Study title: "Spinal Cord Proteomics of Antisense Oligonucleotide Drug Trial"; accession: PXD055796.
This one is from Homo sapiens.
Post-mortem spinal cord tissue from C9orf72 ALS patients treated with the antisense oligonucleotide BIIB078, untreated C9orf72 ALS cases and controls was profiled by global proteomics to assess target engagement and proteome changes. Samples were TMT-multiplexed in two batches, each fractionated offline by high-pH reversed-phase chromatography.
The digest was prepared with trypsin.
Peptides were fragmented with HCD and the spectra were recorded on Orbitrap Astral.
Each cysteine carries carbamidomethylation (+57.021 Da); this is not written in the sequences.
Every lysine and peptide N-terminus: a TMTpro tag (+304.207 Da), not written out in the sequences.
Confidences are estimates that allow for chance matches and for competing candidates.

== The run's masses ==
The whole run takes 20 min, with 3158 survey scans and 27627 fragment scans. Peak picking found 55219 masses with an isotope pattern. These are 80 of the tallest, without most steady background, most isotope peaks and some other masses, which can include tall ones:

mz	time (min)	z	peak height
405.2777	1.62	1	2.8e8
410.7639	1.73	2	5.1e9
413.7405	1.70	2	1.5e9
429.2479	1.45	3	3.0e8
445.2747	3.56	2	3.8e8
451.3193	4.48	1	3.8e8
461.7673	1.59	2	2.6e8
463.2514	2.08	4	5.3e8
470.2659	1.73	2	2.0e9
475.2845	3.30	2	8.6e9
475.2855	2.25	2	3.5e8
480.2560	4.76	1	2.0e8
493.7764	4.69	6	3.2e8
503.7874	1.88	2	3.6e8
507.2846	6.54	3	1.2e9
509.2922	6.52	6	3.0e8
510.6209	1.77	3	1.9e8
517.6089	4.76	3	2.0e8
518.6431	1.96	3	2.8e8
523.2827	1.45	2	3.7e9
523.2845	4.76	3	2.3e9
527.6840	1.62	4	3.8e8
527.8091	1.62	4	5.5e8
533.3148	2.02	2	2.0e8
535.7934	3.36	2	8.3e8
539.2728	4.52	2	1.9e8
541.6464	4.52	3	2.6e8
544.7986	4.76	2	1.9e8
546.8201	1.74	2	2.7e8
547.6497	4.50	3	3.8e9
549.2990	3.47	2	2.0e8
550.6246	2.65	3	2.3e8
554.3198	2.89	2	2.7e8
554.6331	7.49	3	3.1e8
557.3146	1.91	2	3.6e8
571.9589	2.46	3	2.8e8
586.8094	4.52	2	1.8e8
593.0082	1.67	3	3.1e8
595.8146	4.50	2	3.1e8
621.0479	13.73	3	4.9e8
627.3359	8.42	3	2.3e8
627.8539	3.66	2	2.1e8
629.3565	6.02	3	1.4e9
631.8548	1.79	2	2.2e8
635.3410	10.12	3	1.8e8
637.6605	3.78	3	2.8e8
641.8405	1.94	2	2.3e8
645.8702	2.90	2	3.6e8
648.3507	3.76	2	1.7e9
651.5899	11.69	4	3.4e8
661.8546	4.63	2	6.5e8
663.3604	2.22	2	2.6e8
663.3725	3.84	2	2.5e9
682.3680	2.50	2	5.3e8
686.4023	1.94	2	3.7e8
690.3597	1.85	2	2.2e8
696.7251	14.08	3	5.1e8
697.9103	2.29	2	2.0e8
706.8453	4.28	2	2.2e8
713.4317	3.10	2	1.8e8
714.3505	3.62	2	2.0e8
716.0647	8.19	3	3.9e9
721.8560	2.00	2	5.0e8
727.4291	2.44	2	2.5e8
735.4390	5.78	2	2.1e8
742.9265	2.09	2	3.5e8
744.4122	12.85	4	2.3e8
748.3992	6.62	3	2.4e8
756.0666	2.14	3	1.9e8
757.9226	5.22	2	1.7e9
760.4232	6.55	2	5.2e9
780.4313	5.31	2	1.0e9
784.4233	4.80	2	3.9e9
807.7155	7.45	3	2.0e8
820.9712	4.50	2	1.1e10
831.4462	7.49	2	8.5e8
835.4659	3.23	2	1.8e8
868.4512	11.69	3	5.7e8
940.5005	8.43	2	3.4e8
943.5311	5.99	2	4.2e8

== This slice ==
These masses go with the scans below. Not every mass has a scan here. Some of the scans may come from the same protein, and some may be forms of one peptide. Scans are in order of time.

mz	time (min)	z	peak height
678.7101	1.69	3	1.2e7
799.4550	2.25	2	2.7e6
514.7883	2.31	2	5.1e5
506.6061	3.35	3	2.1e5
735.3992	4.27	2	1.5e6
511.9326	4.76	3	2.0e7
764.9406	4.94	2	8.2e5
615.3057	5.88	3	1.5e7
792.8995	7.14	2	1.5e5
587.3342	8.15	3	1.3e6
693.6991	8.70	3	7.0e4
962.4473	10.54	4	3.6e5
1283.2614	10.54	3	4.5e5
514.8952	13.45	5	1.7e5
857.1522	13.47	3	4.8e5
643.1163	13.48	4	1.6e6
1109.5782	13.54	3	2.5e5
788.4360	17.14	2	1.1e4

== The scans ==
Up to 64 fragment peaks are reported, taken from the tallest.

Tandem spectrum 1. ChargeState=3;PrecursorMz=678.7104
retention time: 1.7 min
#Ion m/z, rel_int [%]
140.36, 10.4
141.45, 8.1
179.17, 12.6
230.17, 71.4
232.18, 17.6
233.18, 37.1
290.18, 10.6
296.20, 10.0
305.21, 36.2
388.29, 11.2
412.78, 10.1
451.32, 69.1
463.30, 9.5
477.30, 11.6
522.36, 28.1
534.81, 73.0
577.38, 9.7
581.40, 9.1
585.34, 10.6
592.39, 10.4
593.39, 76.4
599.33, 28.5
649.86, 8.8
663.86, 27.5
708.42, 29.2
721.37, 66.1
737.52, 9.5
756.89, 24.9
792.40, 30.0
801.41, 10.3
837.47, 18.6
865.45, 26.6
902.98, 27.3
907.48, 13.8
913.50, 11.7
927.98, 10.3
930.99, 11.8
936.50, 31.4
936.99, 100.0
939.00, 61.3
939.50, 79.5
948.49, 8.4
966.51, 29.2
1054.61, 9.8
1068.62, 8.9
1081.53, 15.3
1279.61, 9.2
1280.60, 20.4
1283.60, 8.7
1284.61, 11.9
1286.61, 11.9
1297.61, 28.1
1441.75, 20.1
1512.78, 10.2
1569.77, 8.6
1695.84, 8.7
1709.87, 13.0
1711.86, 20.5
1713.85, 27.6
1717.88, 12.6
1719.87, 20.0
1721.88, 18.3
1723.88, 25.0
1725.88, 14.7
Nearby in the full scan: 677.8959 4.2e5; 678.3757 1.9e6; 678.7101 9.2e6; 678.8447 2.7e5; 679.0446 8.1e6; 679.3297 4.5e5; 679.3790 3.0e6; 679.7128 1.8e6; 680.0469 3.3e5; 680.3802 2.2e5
Match: KSEDEEDAAK
Chance of being right: 99%
Source protein: RNA 3'-terminal phosphate cyclase (RTCA, O00442)
Assignments:
| m/z | ion |
|---|---|
| 593.39 | y3 |
| 534.81 | b4(2+) |
| 451.32 | y1 |
| 721.37 | b7(2+) |
| 305.21 | cleaved tag |
| 792.40 | b9(2+) |
| 708.42 | y4 |
| 966.51 | y6 |
| 599.33 | b5(2+) |
| 522.36 | y2 |
| 1297.61 | y9 |
| 663.86 | b6(2+) |
| 756.89 | b8(2+) |
| 837.47 | y5 |
| 1081.53 | y7 |
| 477.30 | b3(2+) |
| 412.78 | b2(2+) |
| 737.52 | b1 |
| 1068.62 | b4 |
| 948.49 | y6-H2O |

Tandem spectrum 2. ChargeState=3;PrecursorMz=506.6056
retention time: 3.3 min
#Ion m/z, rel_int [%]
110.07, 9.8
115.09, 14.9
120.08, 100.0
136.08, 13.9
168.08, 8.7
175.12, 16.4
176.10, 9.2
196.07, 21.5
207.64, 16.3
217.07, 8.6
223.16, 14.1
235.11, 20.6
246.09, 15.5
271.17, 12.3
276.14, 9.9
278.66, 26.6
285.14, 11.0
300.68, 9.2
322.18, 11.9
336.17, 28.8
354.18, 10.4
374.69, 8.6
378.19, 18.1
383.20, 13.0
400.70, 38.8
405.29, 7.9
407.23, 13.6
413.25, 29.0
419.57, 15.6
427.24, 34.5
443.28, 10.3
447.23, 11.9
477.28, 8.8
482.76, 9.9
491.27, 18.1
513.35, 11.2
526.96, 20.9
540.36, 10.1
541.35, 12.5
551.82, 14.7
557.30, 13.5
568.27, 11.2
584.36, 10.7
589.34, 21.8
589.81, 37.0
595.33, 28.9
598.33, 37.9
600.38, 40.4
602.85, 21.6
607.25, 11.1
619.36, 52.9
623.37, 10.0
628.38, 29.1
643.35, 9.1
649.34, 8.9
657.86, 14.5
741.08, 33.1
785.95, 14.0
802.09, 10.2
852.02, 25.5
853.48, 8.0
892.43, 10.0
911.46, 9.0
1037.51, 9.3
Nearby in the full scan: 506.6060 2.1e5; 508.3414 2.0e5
Match: VHSPQQVDFR(cit)
Chance of being right: 90%
Source protein: Myosin light chain kinase, smooth muscle (MYLK, Q15746)
Assignments:
| m/z | ion |
|---|---|
| 120.08 | imm(F) |
| 600.38 | a3 |
| 598.33 | b8(2+) |
| 589.81 | b8-NH3(2+) |
| 427.24 | b5(2+) |
| 628.38 | b3 |
| 491.27 | b6(2+) |
| 541.35 | b2 |
| 271.17 | b2(2+) |
| 568.27 | int. PQQVD |
| 513.35 | a2 |
| 354.18 | int. PQQ |
| 482.76 | b6-NH3(2+) |
| 110.07 | imm(H) |
| 176.10 | y1 |
| 853.48 | b5 |

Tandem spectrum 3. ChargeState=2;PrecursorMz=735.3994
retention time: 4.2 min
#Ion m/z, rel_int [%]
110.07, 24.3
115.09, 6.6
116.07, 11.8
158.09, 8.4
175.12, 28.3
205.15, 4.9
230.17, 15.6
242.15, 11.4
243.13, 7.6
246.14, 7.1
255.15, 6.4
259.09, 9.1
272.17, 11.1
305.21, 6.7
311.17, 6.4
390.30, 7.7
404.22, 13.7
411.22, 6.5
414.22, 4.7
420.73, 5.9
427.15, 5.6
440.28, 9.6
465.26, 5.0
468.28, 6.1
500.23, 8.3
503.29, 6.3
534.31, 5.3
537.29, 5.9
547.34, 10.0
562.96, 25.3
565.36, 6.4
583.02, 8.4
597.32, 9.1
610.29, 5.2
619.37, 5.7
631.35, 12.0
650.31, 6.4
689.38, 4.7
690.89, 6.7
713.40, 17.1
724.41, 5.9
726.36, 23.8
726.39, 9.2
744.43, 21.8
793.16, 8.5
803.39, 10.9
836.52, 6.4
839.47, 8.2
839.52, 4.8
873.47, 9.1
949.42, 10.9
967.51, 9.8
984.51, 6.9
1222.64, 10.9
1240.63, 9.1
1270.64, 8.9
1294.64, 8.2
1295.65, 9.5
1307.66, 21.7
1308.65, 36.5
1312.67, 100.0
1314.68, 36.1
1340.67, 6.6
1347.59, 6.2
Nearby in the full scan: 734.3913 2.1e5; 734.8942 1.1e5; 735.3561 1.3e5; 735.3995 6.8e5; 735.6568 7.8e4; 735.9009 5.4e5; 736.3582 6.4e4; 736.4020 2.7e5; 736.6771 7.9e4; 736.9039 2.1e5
Match: YEELQVTAGR
Chance of being right: 99%
Source protein: Keratin, type II cytoskeletal 6A (KRT6A, P02538) (or a close relative), a common contaminant
Assignments:
| m/z | ion |
|---|---|
| 175.12 | y1 |
| 726.36 | b3 |
| 744.43 | y7 |
| 404.22 | y4 |
| 631.35 | y6 |
| 967.51 | b5 |
| 440.28 | a1 |
| 726.39 | precursor-H2O(2+) |
| 597.32 | b2 |
| 873.47 | y8 |
| 158.09 | y1-NH3 |
| 500.23 | int. EELQ |
| 984.51 | y9-H2O |
| 305.21 | cleaved tag |
| 503.29 | y5 |
| 468.28 | b1 |

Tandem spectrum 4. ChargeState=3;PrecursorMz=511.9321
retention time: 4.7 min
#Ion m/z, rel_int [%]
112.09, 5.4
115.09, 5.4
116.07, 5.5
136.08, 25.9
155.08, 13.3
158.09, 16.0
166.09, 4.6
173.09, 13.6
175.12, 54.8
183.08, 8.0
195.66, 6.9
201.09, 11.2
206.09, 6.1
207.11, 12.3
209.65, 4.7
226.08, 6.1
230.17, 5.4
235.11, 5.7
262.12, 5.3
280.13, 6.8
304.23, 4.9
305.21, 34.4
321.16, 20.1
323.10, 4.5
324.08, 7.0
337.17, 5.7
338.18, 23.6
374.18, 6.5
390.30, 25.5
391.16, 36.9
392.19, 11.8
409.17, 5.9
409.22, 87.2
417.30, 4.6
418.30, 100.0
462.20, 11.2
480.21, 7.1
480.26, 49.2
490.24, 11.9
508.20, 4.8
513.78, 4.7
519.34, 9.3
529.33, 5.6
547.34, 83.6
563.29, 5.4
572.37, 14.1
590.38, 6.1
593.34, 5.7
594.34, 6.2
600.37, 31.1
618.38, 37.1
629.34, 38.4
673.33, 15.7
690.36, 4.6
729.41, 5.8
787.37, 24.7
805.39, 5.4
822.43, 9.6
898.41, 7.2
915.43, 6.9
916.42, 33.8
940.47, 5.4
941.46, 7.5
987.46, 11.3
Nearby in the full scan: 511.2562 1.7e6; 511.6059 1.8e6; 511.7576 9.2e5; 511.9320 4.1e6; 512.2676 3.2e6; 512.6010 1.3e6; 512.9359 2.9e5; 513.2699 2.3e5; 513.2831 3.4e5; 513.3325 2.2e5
Match: VVDEDPDERR
Chance of being right: 85%
Source protein: Cyclic AMP-responsive element-binding protein 5 (CREB5, Q02930)
Assignments:
| m/z | ion |
|---|---|
| 175.12 | y1 |
| 618.38 | b3 |
| 305.21 | cleaved tag |
| 916.42 | y7 |
| 600.37 | b3-H2O |
| 787.37 | y6 |
| 158.09 | y1-NH3 |
| 898.41 | y7-H2O |
| 590.38 | a3 |
| 729.41 | b4-H2O |
| 112.09 | imm(R-NH3) |

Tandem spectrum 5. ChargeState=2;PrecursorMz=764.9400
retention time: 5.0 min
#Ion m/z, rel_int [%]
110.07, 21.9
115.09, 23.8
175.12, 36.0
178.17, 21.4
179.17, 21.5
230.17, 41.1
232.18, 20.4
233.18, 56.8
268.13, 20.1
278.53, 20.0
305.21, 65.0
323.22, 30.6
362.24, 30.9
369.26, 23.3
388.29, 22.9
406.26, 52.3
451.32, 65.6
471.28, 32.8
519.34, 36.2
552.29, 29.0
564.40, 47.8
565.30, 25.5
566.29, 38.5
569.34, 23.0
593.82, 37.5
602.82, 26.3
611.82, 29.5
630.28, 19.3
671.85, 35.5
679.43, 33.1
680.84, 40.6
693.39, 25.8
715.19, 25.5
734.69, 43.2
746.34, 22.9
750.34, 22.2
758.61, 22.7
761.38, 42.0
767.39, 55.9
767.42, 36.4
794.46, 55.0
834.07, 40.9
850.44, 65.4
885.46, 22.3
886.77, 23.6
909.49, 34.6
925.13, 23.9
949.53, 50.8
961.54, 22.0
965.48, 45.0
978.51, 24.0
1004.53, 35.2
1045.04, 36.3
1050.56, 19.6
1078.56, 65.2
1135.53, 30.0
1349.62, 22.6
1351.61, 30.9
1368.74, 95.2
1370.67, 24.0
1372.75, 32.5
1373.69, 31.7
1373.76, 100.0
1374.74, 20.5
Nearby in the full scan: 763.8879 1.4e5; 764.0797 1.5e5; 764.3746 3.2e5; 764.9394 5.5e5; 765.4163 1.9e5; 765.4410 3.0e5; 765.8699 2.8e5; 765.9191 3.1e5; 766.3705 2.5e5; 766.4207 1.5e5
Match: TLSEDDLK
Chance of being right: 99%
Source protein: Myosin light chain kinase, smooth muscle (MYLK, Q15746)
Assignments:
| m/z | ion |
|---|---|
| 451.32 | y1 |
| 850.44 | b5 |
| 1078.56 | b7 |
| 305.21 | cleaved tag |
| 794.46 | y4 |
| 406.26 | b1 |
| 564.40 | y2 |
| 965.48 | b6 |
| 519.34 | b2 |
| 679.43 | y3 |

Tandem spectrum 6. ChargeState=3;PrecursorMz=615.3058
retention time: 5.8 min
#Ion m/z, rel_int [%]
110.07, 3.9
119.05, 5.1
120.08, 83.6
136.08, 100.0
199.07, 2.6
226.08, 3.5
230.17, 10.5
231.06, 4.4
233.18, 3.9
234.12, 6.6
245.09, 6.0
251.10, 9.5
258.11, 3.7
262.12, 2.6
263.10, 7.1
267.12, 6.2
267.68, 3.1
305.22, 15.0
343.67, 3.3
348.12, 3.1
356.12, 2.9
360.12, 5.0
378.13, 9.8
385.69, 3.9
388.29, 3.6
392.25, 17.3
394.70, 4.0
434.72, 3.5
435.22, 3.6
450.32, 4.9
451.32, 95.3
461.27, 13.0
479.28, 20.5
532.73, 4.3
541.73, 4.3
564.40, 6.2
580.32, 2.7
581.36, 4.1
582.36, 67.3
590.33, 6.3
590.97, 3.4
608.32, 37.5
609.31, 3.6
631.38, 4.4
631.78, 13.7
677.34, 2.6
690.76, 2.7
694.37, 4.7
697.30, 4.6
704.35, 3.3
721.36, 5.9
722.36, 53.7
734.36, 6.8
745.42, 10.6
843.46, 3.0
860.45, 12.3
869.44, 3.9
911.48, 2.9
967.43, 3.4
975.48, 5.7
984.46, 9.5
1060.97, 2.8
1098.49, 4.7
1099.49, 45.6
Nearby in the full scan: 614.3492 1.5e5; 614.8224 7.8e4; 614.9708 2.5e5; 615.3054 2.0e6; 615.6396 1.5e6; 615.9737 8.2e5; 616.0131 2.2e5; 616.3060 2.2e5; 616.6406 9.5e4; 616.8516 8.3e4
Match: GTDSGDFDTLENLR
Chance of being right: 40%
Other contenders: GTDSGFDDTLENLR 20%
Source protein: Mucin-5AC (MUC5AC, P98088), if the peptide is right
Assignments (top candidate):
| m/z | ion |
|---|---|
| 120.08 | imm(F) |
| 722.36 | b5 |
| 1099.49 | b8 |
| 305.22 | cleaved tag |
| 860.45 | y7 |
| 745.42 | y6 |
| 378.13 | int. DFD |
| 984.46 | b7 |
| 694.37 | a5 |
| 609.31 | precursor-H2O(3+) |
| 704.35 | b5-H2O |

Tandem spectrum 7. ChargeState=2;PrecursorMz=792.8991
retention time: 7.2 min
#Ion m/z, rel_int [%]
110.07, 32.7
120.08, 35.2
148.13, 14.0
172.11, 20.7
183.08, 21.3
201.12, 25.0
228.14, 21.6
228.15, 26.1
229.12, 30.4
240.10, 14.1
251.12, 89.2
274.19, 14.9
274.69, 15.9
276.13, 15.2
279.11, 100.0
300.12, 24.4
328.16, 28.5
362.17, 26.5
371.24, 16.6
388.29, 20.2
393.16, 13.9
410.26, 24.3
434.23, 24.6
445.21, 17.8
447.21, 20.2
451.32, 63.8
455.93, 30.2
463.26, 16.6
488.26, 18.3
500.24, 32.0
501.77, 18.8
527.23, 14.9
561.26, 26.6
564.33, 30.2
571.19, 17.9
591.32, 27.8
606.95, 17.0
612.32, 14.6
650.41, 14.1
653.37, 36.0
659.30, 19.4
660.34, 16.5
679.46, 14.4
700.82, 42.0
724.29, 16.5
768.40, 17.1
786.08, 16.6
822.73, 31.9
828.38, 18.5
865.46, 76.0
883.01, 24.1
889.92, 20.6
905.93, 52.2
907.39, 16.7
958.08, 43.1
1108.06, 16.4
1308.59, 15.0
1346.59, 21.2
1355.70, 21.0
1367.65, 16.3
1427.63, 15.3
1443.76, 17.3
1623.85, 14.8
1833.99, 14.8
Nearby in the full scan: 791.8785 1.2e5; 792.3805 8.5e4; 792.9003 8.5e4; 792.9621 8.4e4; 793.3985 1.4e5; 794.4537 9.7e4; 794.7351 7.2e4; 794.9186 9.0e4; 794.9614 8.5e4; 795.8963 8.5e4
Match: no reliable match

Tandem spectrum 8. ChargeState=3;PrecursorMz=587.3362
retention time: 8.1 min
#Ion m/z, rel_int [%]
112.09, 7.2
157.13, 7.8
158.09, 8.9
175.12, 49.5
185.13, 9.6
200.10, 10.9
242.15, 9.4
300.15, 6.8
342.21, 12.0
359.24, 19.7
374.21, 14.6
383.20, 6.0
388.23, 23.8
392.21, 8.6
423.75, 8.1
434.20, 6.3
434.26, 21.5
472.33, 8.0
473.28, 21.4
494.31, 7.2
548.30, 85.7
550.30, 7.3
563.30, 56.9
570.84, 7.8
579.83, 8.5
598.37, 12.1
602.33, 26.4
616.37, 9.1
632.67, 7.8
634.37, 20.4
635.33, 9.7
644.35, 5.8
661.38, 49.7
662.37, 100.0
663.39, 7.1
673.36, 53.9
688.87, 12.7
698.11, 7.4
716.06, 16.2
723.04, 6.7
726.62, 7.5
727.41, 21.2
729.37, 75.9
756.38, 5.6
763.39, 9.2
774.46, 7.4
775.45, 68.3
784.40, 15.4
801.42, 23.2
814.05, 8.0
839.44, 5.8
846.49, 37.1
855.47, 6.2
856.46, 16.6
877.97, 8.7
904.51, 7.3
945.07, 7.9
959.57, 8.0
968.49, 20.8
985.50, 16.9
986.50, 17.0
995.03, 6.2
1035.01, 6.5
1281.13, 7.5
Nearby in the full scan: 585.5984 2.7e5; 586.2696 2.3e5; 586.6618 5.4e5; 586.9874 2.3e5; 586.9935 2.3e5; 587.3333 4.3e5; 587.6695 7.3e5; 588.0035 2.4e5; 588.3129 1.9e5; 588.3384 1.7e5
Match: EEVLALQAEVAQR
Chance of being right: 99%
Source protein: Adenylyltransferase and sulfurtransferase MOCS3 (MOCS3, O95396)
Assignments:
| m/z | ion |
|---|---|
| 662.37 | b3 |
| 775.45 | b4 |
| 563.30 | b2 |
| 673.36 | y6 |
| 175.12 | y1 |
| 846.49 | b5 |
| 602.33 | y5 |
| 801.42 | y7 |
| 434.26 | b1 |
| 473.28 | y4 |
| 634.37 | a3 |
| 784.40 | y7-NH3 |
| 374.21 | y3 |
| 200.10 | int. QA |
| 185.13 | int. LA |
| 242.15 | int. LQ |
| 158.09 | y1-NH3 |
| 392.21 | y7-H2O(2+) |
| 959.57 | b6 |
| 157.13 | int. LA-CO |
| 112.09 | imm(R-NH3) |
| 300.15 | int. AEV |
| 644.35 | b3-H2O |

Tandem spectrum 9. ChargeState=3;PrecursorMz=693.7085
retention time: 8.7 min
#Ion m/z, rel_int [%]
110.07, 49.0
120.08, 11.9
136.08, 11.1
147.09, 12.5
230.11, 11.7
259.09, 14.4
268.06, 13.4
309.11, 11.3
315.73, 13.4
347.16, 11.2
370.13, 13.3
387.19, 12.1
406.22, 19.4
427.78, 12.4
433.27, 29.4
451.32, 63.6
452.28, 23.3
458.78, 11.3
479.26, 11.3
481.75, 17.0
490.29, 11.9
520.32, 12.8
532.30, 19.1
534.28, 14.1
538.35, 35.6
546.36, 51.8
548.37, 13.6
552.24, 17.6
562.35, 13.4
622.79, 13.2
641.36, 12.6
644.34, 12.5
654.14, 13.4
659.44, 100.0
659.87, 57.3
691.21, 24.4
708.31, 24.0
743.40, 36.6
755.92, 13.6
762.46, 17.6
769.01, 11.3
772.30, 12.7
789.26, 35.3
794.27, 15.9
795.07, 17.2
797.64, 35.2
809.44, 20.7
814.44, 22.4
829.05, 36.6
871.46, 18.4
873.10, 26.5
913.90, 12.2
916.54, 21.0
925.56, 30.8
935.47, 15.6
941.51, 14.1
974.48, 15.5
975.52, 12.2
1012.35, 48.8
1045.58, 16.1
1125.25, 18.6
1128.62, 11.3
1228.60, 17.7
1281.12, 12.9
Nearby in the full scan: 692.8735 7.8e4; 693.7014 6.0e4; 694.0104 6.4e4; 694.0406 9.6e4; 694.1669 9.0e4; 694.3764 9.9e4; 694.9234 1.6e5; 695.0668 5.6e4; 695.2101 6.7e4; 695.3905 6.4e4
Match: QLLQEEVGAVGVETM(ox)R
Chance of being right: 90%
Source protein: Probable D-lactate dehydrogenase, mitochondrial (LDHD, Q86WU2)
Assignments:
| m/z | ion |
|---|---|
| 659.44 | b3 |
| 546.36 | b2 |
| 743.40 | y7-CH4SO |
| 433.27 | b1 |
| 814.44 | y8-CH4SO |
| 916.54 | b5 |
| 871.46 | y9-CH4SO |
| 552.24 | y4 |
| 1045.58 | b6 |
| 935.47 | y9 |
| 644.34 | y6-CH4SO |

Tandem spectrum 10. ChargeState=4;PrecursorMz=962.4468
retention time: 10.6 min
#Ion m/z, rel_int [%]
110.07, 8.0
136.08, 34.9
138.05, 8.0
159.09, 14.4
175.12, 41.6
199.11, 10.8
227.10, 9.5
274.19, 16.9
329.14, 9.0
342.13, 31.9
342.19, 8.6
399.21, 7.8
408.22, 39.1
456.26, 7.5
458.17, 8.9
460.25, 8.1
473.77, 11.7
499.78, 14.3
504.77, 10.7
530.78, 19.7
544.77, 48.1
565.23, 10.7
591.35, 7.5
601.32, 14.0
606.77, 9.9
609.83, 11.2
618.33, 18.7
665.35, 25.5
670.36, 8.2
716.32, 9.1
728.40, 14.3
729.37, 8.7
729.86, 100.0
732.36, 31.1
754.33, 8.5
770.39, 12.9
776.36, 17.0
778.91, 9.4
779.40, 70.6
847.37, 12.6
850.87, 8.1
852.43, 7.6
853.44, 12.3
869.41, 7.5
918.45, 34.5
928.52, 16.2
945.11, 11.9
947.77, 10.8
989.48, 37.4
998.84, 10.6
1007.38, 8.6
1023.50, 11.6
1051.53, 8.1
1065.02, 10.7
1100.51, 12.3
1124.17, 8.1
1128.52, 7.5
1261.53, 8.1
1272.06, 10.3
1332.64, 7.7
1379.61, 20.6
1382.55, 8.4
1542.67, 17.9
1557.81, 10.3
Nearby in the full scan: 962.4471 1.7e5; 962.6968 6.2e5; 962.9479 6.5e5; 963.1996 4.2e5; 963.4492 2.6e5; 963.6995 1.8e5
Match: GTQHSLCIQEVFPEDTGTYTCEAWNSAGEVR
Chance of being right: 99%
Source protein: Myosin light chain kinase, smooth muscle (MYLK, Q15746)
Assignments:
| m/z | ion |
|---|---|
| 729.86 | b10(2+) |
| 779.40 | b11(2+) |
| 544.77 | b7(2+) |
| 175.12 | y1 |
| 408.22 | b5(2+) |
| 989.48 | y9 |
| 136.08 | imm(Y) |
| 918.45 | y8 |
| 342.13 | int. PED |
| 732.36 | y7 |
| 665.35 | b9(2+) |
| 1379.61 | y12 |
| 618.33 | y6 |
| 1542.67 | y13 |
| 274.19 | y2 |
| 928.52 | b6 |
| 159.09 | imm(W) |
| 728.40 | b4 |
| 601.32 | b8(2+) |
| 770.39 | b11-H2O(2+) |
| 1100.51 | y10-H2O |
| 1023.50 | b15(2+) |
| 199.11 | int. PE-CO |
| 1065.02 | b16-H2O(2+) |
| 1557.81 | b11 |
| 227.10 | int. PE |
| 460.25 | y4 |
| 850.87 | y15(2+) |
| 1261.53 | y11-NH3 |
| 110.07 | imm(H) |
| 399.21 | b5-H2O(2+) |
| 591.35 | b3 |
| 456.26 | b6-NH3(2+) |

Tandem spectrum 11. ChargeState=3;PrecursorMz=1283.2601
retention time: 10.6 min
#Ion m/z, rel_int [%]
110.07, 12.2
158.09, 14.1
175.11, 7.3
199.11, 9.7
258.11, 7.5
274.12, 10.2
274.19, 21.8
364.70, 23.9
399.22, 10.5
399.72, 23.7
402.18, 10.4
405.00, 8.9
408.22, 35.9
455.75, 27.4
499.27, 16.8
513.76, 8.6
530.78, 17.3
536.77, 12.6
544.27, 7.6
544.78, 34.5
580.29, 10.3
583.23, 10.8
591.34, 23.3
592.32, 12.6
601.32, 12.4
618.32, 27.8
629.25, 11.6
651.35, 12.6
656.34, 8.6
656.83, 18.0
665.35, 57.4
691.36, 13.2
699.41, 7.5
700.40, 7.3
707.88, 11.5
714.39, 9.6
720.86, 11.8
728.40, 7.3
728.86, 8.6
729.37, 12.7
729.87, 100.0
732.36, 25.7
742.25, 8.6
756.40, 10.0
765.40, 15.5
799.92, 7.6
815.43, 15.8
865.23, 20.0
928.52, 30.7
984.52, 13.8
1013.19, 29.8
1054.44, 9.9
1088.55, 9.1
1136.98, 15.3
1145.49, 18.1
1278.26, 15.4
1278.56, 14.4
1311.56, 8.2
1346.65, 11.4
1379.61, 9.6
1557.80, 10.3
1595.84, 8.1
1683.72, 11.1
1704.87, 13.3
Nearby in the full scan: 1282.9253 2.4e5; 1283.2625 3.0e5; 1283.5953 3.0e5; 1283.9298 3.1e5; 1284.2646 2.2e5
Match: GTQHSLCIQEVFPEDTGTYTCEAWNSAGEVR selected as M+1
Chance of being right: 99%
Source protein: Myosin light chain kinase, smooth muscle (MYLK, Q15746)
Assignments:
| m/z | ion |
|---|---|
| 729.87 | b10(2+) |
| 665.35 | b9(2+) |
| 408.22 | b5(2+) |
| 544.78 | b7(2+) |
| 928.52 | b6 |
| 618.32 | y6 |
| 455.75 | b6-H2O(2+) |
| 732.36 | y7 |
| 364.70 | b4(2+) |
| 399.72 | b5-H2O(2+) iso1 |
| 591.34 | b3 |
| 274.19 | y2 |
| 1145.49 | y20(2+) |
| 656.83 | b9-NH3(2+) |
| 815.43 | b5 |
| 1136.98 | y20-NH3(2+) |
| 1278.56 | y11 |
| 158.09 | y1-NH3 |
| 1704.87 | b12 |
| 592.32 | b8-H2O(2+) |
| 601.32 | b8(2+) |
| 110.07 | imm(H) |
| 720.86 | b10-H2O(2+) |
| 1683.72 | y15-NH3 |
| 399.22 | b5-H2O(2+) |
| 402.18 | int. CIQ |
| 1557.80 | b11 |
| 274.12 | int. LC |
| 1379.61 | y12 |
| 1088.55 | b7 |
| 656.34 | b9-H2O(2+) |
| 258.11 | int. QE |
| 700.40 | a4 |
| 728.40 | b4 |

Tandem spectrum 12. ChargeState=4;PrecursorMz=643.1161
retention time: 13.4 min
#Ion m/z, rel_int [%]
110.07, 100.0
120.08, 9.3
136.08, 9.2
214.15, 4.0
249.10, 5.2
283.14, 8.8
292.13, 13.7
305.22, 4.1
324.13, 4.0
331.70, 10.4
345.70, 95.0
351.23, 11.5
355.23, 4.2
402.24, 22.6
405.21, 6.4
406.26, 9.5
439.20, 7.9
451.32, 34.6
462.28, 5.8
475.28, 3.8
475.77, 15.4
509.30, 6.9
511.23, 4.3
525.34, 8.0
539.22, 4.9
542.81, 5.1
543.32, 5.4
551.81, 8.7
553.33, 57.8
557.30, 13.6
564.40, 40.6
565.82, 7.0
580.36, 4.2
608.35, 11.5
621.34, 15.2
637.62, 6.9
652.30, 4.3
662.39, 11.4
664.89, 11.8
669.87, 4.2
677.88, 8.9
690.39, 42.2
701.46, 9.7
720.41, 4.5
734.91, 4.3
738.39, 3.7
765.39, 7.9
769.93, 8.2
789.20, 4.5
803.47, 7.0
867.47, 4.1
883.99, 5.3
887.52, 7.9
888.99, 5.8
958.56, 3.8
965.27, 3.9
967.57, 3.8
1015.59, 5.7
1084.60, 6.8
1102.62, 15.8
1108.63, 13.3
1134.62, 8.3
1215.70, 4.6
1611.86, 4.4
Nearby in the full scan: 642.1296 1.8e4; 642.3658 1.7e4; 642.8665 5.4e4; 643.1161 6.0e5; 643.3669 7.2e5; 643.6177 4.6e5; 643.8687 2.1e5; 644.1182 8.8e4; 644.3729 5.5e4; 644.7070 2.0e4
Match: TFHIFYQLLSGAGEHLK
Chance of being right: 99%
Source protein: Myosin-10 (MYH10, P35580)
Assignments:
| m/z | ion |
|---|---|
| 110.07 | imm(H) |
| 345.70 | b3(2+) |
| 553.33 | b2 |
| 690.39 | b3 |
| 564.40 | y2 |
| 451.32 | y1 |
| 402.24 | b4(2+) |
| 1102.62 | y8 |
| 475.77 | b5(2+) |
| 621.34 | b7(2+) |
| 292.13 | int. YQ |
| 557.30 | b6(2+) |
| 664.89 | y10(2+) |
| 351.23 | y3(2+) |
| 608.35 | y9(2+) |
| 662.39 | a3 |
| 701.46 | y3 |
| 406.26 | b1 |
| 120.08 | imm(F) |
| 136.08 | imm(Y) |
| 677.88 | b8(2+) |
| 551.81 | y8(2+) |
| 525.34 | a2 |
| 439.20 | int. FYQ |
| 887.52 | y5 |
| 803.47 | b4 |
| 1084.60 | y8-H2O |
| 405.21 | int. YQL |
| 1015.59 | y7 |
| 543.32 | y8-H2O(2+) iso1 |
| 883.99 | y13(2+) |
| 542.81 | y8-H2O(2+) |
| 1215.70 | y9 |
| 720.41 | y11-NH3(2+) |
| 355.23 | int. QLL |
| 305.22 | cleaved tag |
| 324.13 | int. GEH |
| 958.56 | y6 |

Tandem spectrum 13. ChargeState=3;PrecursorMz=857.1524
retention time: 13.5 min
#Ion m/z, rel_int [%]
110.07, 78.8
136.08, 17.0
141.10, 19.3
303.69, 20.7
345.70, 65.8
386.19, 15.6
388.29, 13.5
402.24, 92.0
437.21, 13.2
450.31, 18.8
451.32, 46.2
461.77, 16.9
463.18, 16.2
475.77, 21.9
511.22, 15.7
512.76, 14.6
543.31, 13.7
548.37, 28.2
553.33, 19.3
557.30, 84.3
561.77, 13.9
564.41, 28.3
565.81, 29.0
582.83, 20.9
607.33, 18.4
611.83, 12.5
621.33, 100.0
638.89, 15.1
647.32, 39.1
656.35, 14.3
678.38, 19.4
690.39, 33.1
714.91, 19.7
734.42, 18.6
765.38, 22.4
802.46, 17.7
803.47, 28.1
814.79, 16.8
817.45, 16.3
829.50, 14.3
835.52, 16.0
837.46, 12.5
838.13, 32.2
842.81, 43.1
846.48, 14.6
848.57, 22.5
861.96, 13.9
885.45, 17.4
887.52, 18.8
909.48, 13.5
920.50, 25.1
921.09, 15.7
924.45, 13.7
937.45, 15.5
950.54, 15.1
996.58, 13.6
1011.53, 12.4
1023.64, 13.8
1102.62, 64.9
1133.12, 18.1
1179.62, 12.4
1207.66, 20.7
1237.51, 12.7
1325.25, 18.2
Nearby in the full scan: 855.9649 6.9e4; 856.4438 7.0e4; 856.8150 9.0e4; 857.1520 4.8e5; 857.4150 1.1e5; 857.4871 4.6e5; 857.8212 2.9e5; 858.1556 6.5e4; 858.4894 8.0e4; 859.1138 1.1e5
Same neutral mass as scan 12, at another charge and at about the same time. The peaks in common include scan 12's b4(2+), b5(2+), b6(2+), b7(2+), y1, y2, y5 and y8.
Match: TFHIFYQLLSGAGEHLK
Chance of being right: 99%
Source protein: Myosin-10 (MYH10, P35580)
Assignments:
| m/z | ion |
|---|---|
| 621.33 | b7(2+) |
| 402.24 | b4(2+) |
| 557.30 | b6(2+) |
| 110.07 | imm(H) |
| 345.70 | b3(2+) |
| 1102.62 | y8 |
| 451.32 | y1 |
| 690.39 | b3 |
| 564.41 | y2 |
| 803.47 | b4 |
| 475.77 | b5(2+) |
| 553.33 | b2 |
| 887.52 | y5 |
| 734.42 | b9(2+) |
| 136.08 | imm(Y) |
| 950.54 | b5 |
| 861.96 | b13-NH3(2+) |
| 437.21 | int. GEHL |

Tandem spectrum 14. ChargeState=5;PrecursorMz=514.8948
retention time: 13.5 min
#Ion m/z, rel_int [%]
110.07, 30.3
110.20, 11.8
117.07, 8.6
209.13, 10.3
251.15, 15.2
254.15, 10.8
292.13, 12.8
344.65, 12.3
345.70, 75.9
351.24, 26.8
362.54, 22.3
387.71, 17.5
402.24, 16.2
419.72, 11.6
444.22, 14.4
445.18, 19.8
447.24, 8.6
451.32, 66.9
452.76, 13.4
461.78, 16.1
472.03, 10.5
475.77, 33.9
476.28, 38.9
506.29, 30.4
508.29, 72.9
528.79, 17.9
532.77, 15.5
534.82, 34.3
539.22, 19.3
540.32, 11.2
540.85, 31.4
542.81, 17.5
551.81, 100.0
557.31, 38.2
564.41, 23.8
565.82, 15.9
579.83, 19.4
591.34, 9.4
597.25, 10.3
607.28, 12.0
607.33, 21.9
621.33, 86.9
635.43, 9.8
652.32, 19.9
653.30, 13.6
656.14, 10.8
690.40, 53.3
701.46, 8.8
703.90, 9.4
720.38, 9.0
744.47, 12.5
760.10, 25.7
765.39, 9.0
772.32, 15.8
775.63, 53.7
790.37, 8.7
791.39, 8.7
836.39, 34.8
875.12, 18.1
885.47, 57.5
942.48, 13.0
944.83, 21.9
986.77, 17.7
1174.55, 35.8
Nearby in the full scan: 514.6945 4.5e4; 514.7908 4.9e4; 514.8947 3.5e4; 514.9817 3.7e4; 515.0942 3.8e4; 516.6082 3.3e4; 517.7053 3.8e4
Match: TFHIFYQLLSGAGEHLK selected as M+1
Chance of being right: 99%
Source protein: Myosin-10 (MYH10, P35580)
Assignments:
| m/z | ion |
|---|---|
| 551.81 | y8(2+) |
| 621.33 | b7(2+) |
| 345.70 | b3(2+) |
| 508.29 | y7(2+) |
| 451.32 | y1 |
| 690.40 | b3 |
| 476.28 | b5(2+) iso1 |
| 557.31 | b6(2+) |
| 475.77 | b5(2+) |
| 110.07 | imm(H) |
| 351.24 | y3(2+) |
| 564.41 | y2 |
| 542.81 | y8-H2O(2+) |
| 402.24 | b4(2+) |
| 251.15 | int. HI |
| 292.13 | int. YQ |
| 701.46 | y3 |

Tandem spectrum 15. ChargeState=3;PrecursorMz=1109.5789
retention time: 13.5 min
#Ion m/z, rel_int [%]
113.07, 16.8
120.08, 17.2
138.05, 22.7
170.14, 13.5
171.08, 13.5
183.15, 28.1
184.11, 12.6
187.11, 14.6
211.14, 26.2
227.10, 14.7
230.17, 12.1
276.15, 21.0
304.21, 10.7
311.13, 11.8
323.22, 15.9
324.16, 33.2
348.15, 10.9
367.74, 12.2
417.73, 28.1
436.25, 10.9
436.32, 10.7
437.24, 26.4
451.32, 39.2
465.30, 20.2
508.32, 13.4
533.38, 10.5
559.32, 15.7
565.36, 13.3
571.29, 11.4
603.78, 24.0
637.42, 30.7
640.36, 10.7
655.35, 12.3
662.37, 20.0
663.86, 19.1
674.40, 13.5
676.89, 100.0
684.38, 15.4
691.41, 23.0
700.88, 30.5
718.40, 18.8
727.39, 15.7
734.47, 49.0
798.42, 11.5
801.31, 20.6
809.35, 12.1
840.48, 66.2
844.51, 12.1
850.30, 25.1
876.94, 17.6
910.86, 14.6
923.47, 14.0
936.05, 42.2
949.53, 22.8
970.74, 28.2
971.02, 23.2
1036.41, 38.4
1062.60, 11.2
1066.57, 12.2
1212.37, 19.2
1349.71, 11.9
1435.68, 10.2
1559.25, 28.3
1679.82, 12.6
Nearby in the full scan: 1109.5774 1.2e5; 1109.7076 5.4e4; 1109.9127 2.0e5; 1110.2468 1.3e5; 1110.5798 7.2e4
Match: STFSLPEEEEEPEPLVFAEQPSVK
Chance of being right: 90%
Source protein: E3 ubiquitin-protein ligase TRAF7 (TRAF7, Q6Q0C0)
Assignments:
| m/z | ion |
|---|---|
| 840.48 | b5 |
| 734.47 | y4 |
| 451.32 | y1 |
| 324.16 | int. PEP |
| 637.42 | y3 |
| 437.24 | int. PEPL |
| 465.30 | a2 |
| 120.08 | imm(F) |
| 727.39 | b4 |
| 367.74 | y4(2+) |
| 1066.57 | b7 |
| 844.51 | y5-H2O |
| 1062.60 | y7 |
| 348.15 | int. FAE |
| 640.36 | b3 |
| 1435.68 | b10-H2O |

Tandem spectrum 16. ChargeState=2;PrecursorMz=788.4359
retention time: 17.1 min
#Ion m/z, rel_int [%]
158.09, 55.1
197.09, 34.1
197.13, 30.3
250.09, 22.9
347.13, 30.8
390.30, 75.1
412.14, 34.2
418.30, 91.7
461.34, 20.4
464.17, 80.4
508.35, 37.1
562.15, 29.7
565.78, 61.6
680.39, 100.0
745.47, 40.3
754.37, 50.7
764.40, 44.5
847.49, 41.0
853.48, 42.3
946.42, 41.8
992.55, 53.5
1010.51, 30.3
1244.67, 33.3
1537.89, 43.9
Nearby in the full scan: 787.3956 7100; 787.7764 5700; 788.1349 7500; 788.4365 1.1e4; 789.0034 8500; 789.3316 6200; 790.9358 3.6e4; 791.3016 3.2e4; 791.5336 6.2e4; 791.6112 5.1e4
Match: no peptide assigned

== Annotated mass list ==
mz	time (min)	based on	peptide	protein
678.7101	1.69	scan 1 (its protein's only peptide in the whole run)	KSEDEEDAAK	RTCA (rests on one peptide)
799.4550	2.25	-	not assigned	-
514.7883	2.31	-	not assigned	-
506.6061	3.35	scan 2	VHSPQQVDFR(cit)	MYLK
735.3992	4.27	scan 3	YEELQVTAGR	KRT6A (or a close relative), a contaminant
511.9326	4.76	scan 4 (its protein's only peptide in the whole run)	VVDEDPDERR	CREB5 (rests on one peptide)
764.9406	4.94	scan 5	TLSEDDLK	MYLK
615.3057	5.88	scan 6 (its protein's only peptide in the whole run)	GTDSGDFDTLENLR (only a guess)	MUC5AC, if the peptide is right (rests on one peptide)
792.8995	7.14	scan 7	not assigned	-
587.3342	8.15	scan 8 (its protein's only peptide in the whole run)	EEVLALQAEVAQR	MOCS3 (rests on one peptide)
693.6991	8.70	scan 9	QLLQEEVGAVGVETM(ox)R	LDHD
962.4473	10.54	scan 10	GTQHSLCIQEVFPEDTGTYTCEAWNSAGEVR	MYLK
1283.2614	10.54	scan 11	GTQHSLCIQEVFPEDTGTYTCEAWNSAGEVR selected as M+1	MYLK
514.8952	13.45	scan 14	TFHIFYQLLSGAGEHLK selected as M+1	MYH10
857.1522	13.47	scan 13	TFHIFYQLLSGAGEHLK	MYH10
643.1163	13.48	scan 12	TFHIFYQLLSGAGEHLK	MYH10
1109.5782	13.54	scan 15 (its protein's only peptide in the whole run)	STFSLPEEEEEPEPLVFAEQPSVK	TRAF7 (rests on one peptide)
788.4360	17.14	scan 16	not assigned	-

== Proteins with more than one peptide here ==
- Scans 2, 5, 10 and 11: 3 peptides of Myosin light chain kinase, smooth muscle (MYLK, Q15746). These scans cover residues 675-705, 909-916 and 945-954 of its 1914 residues.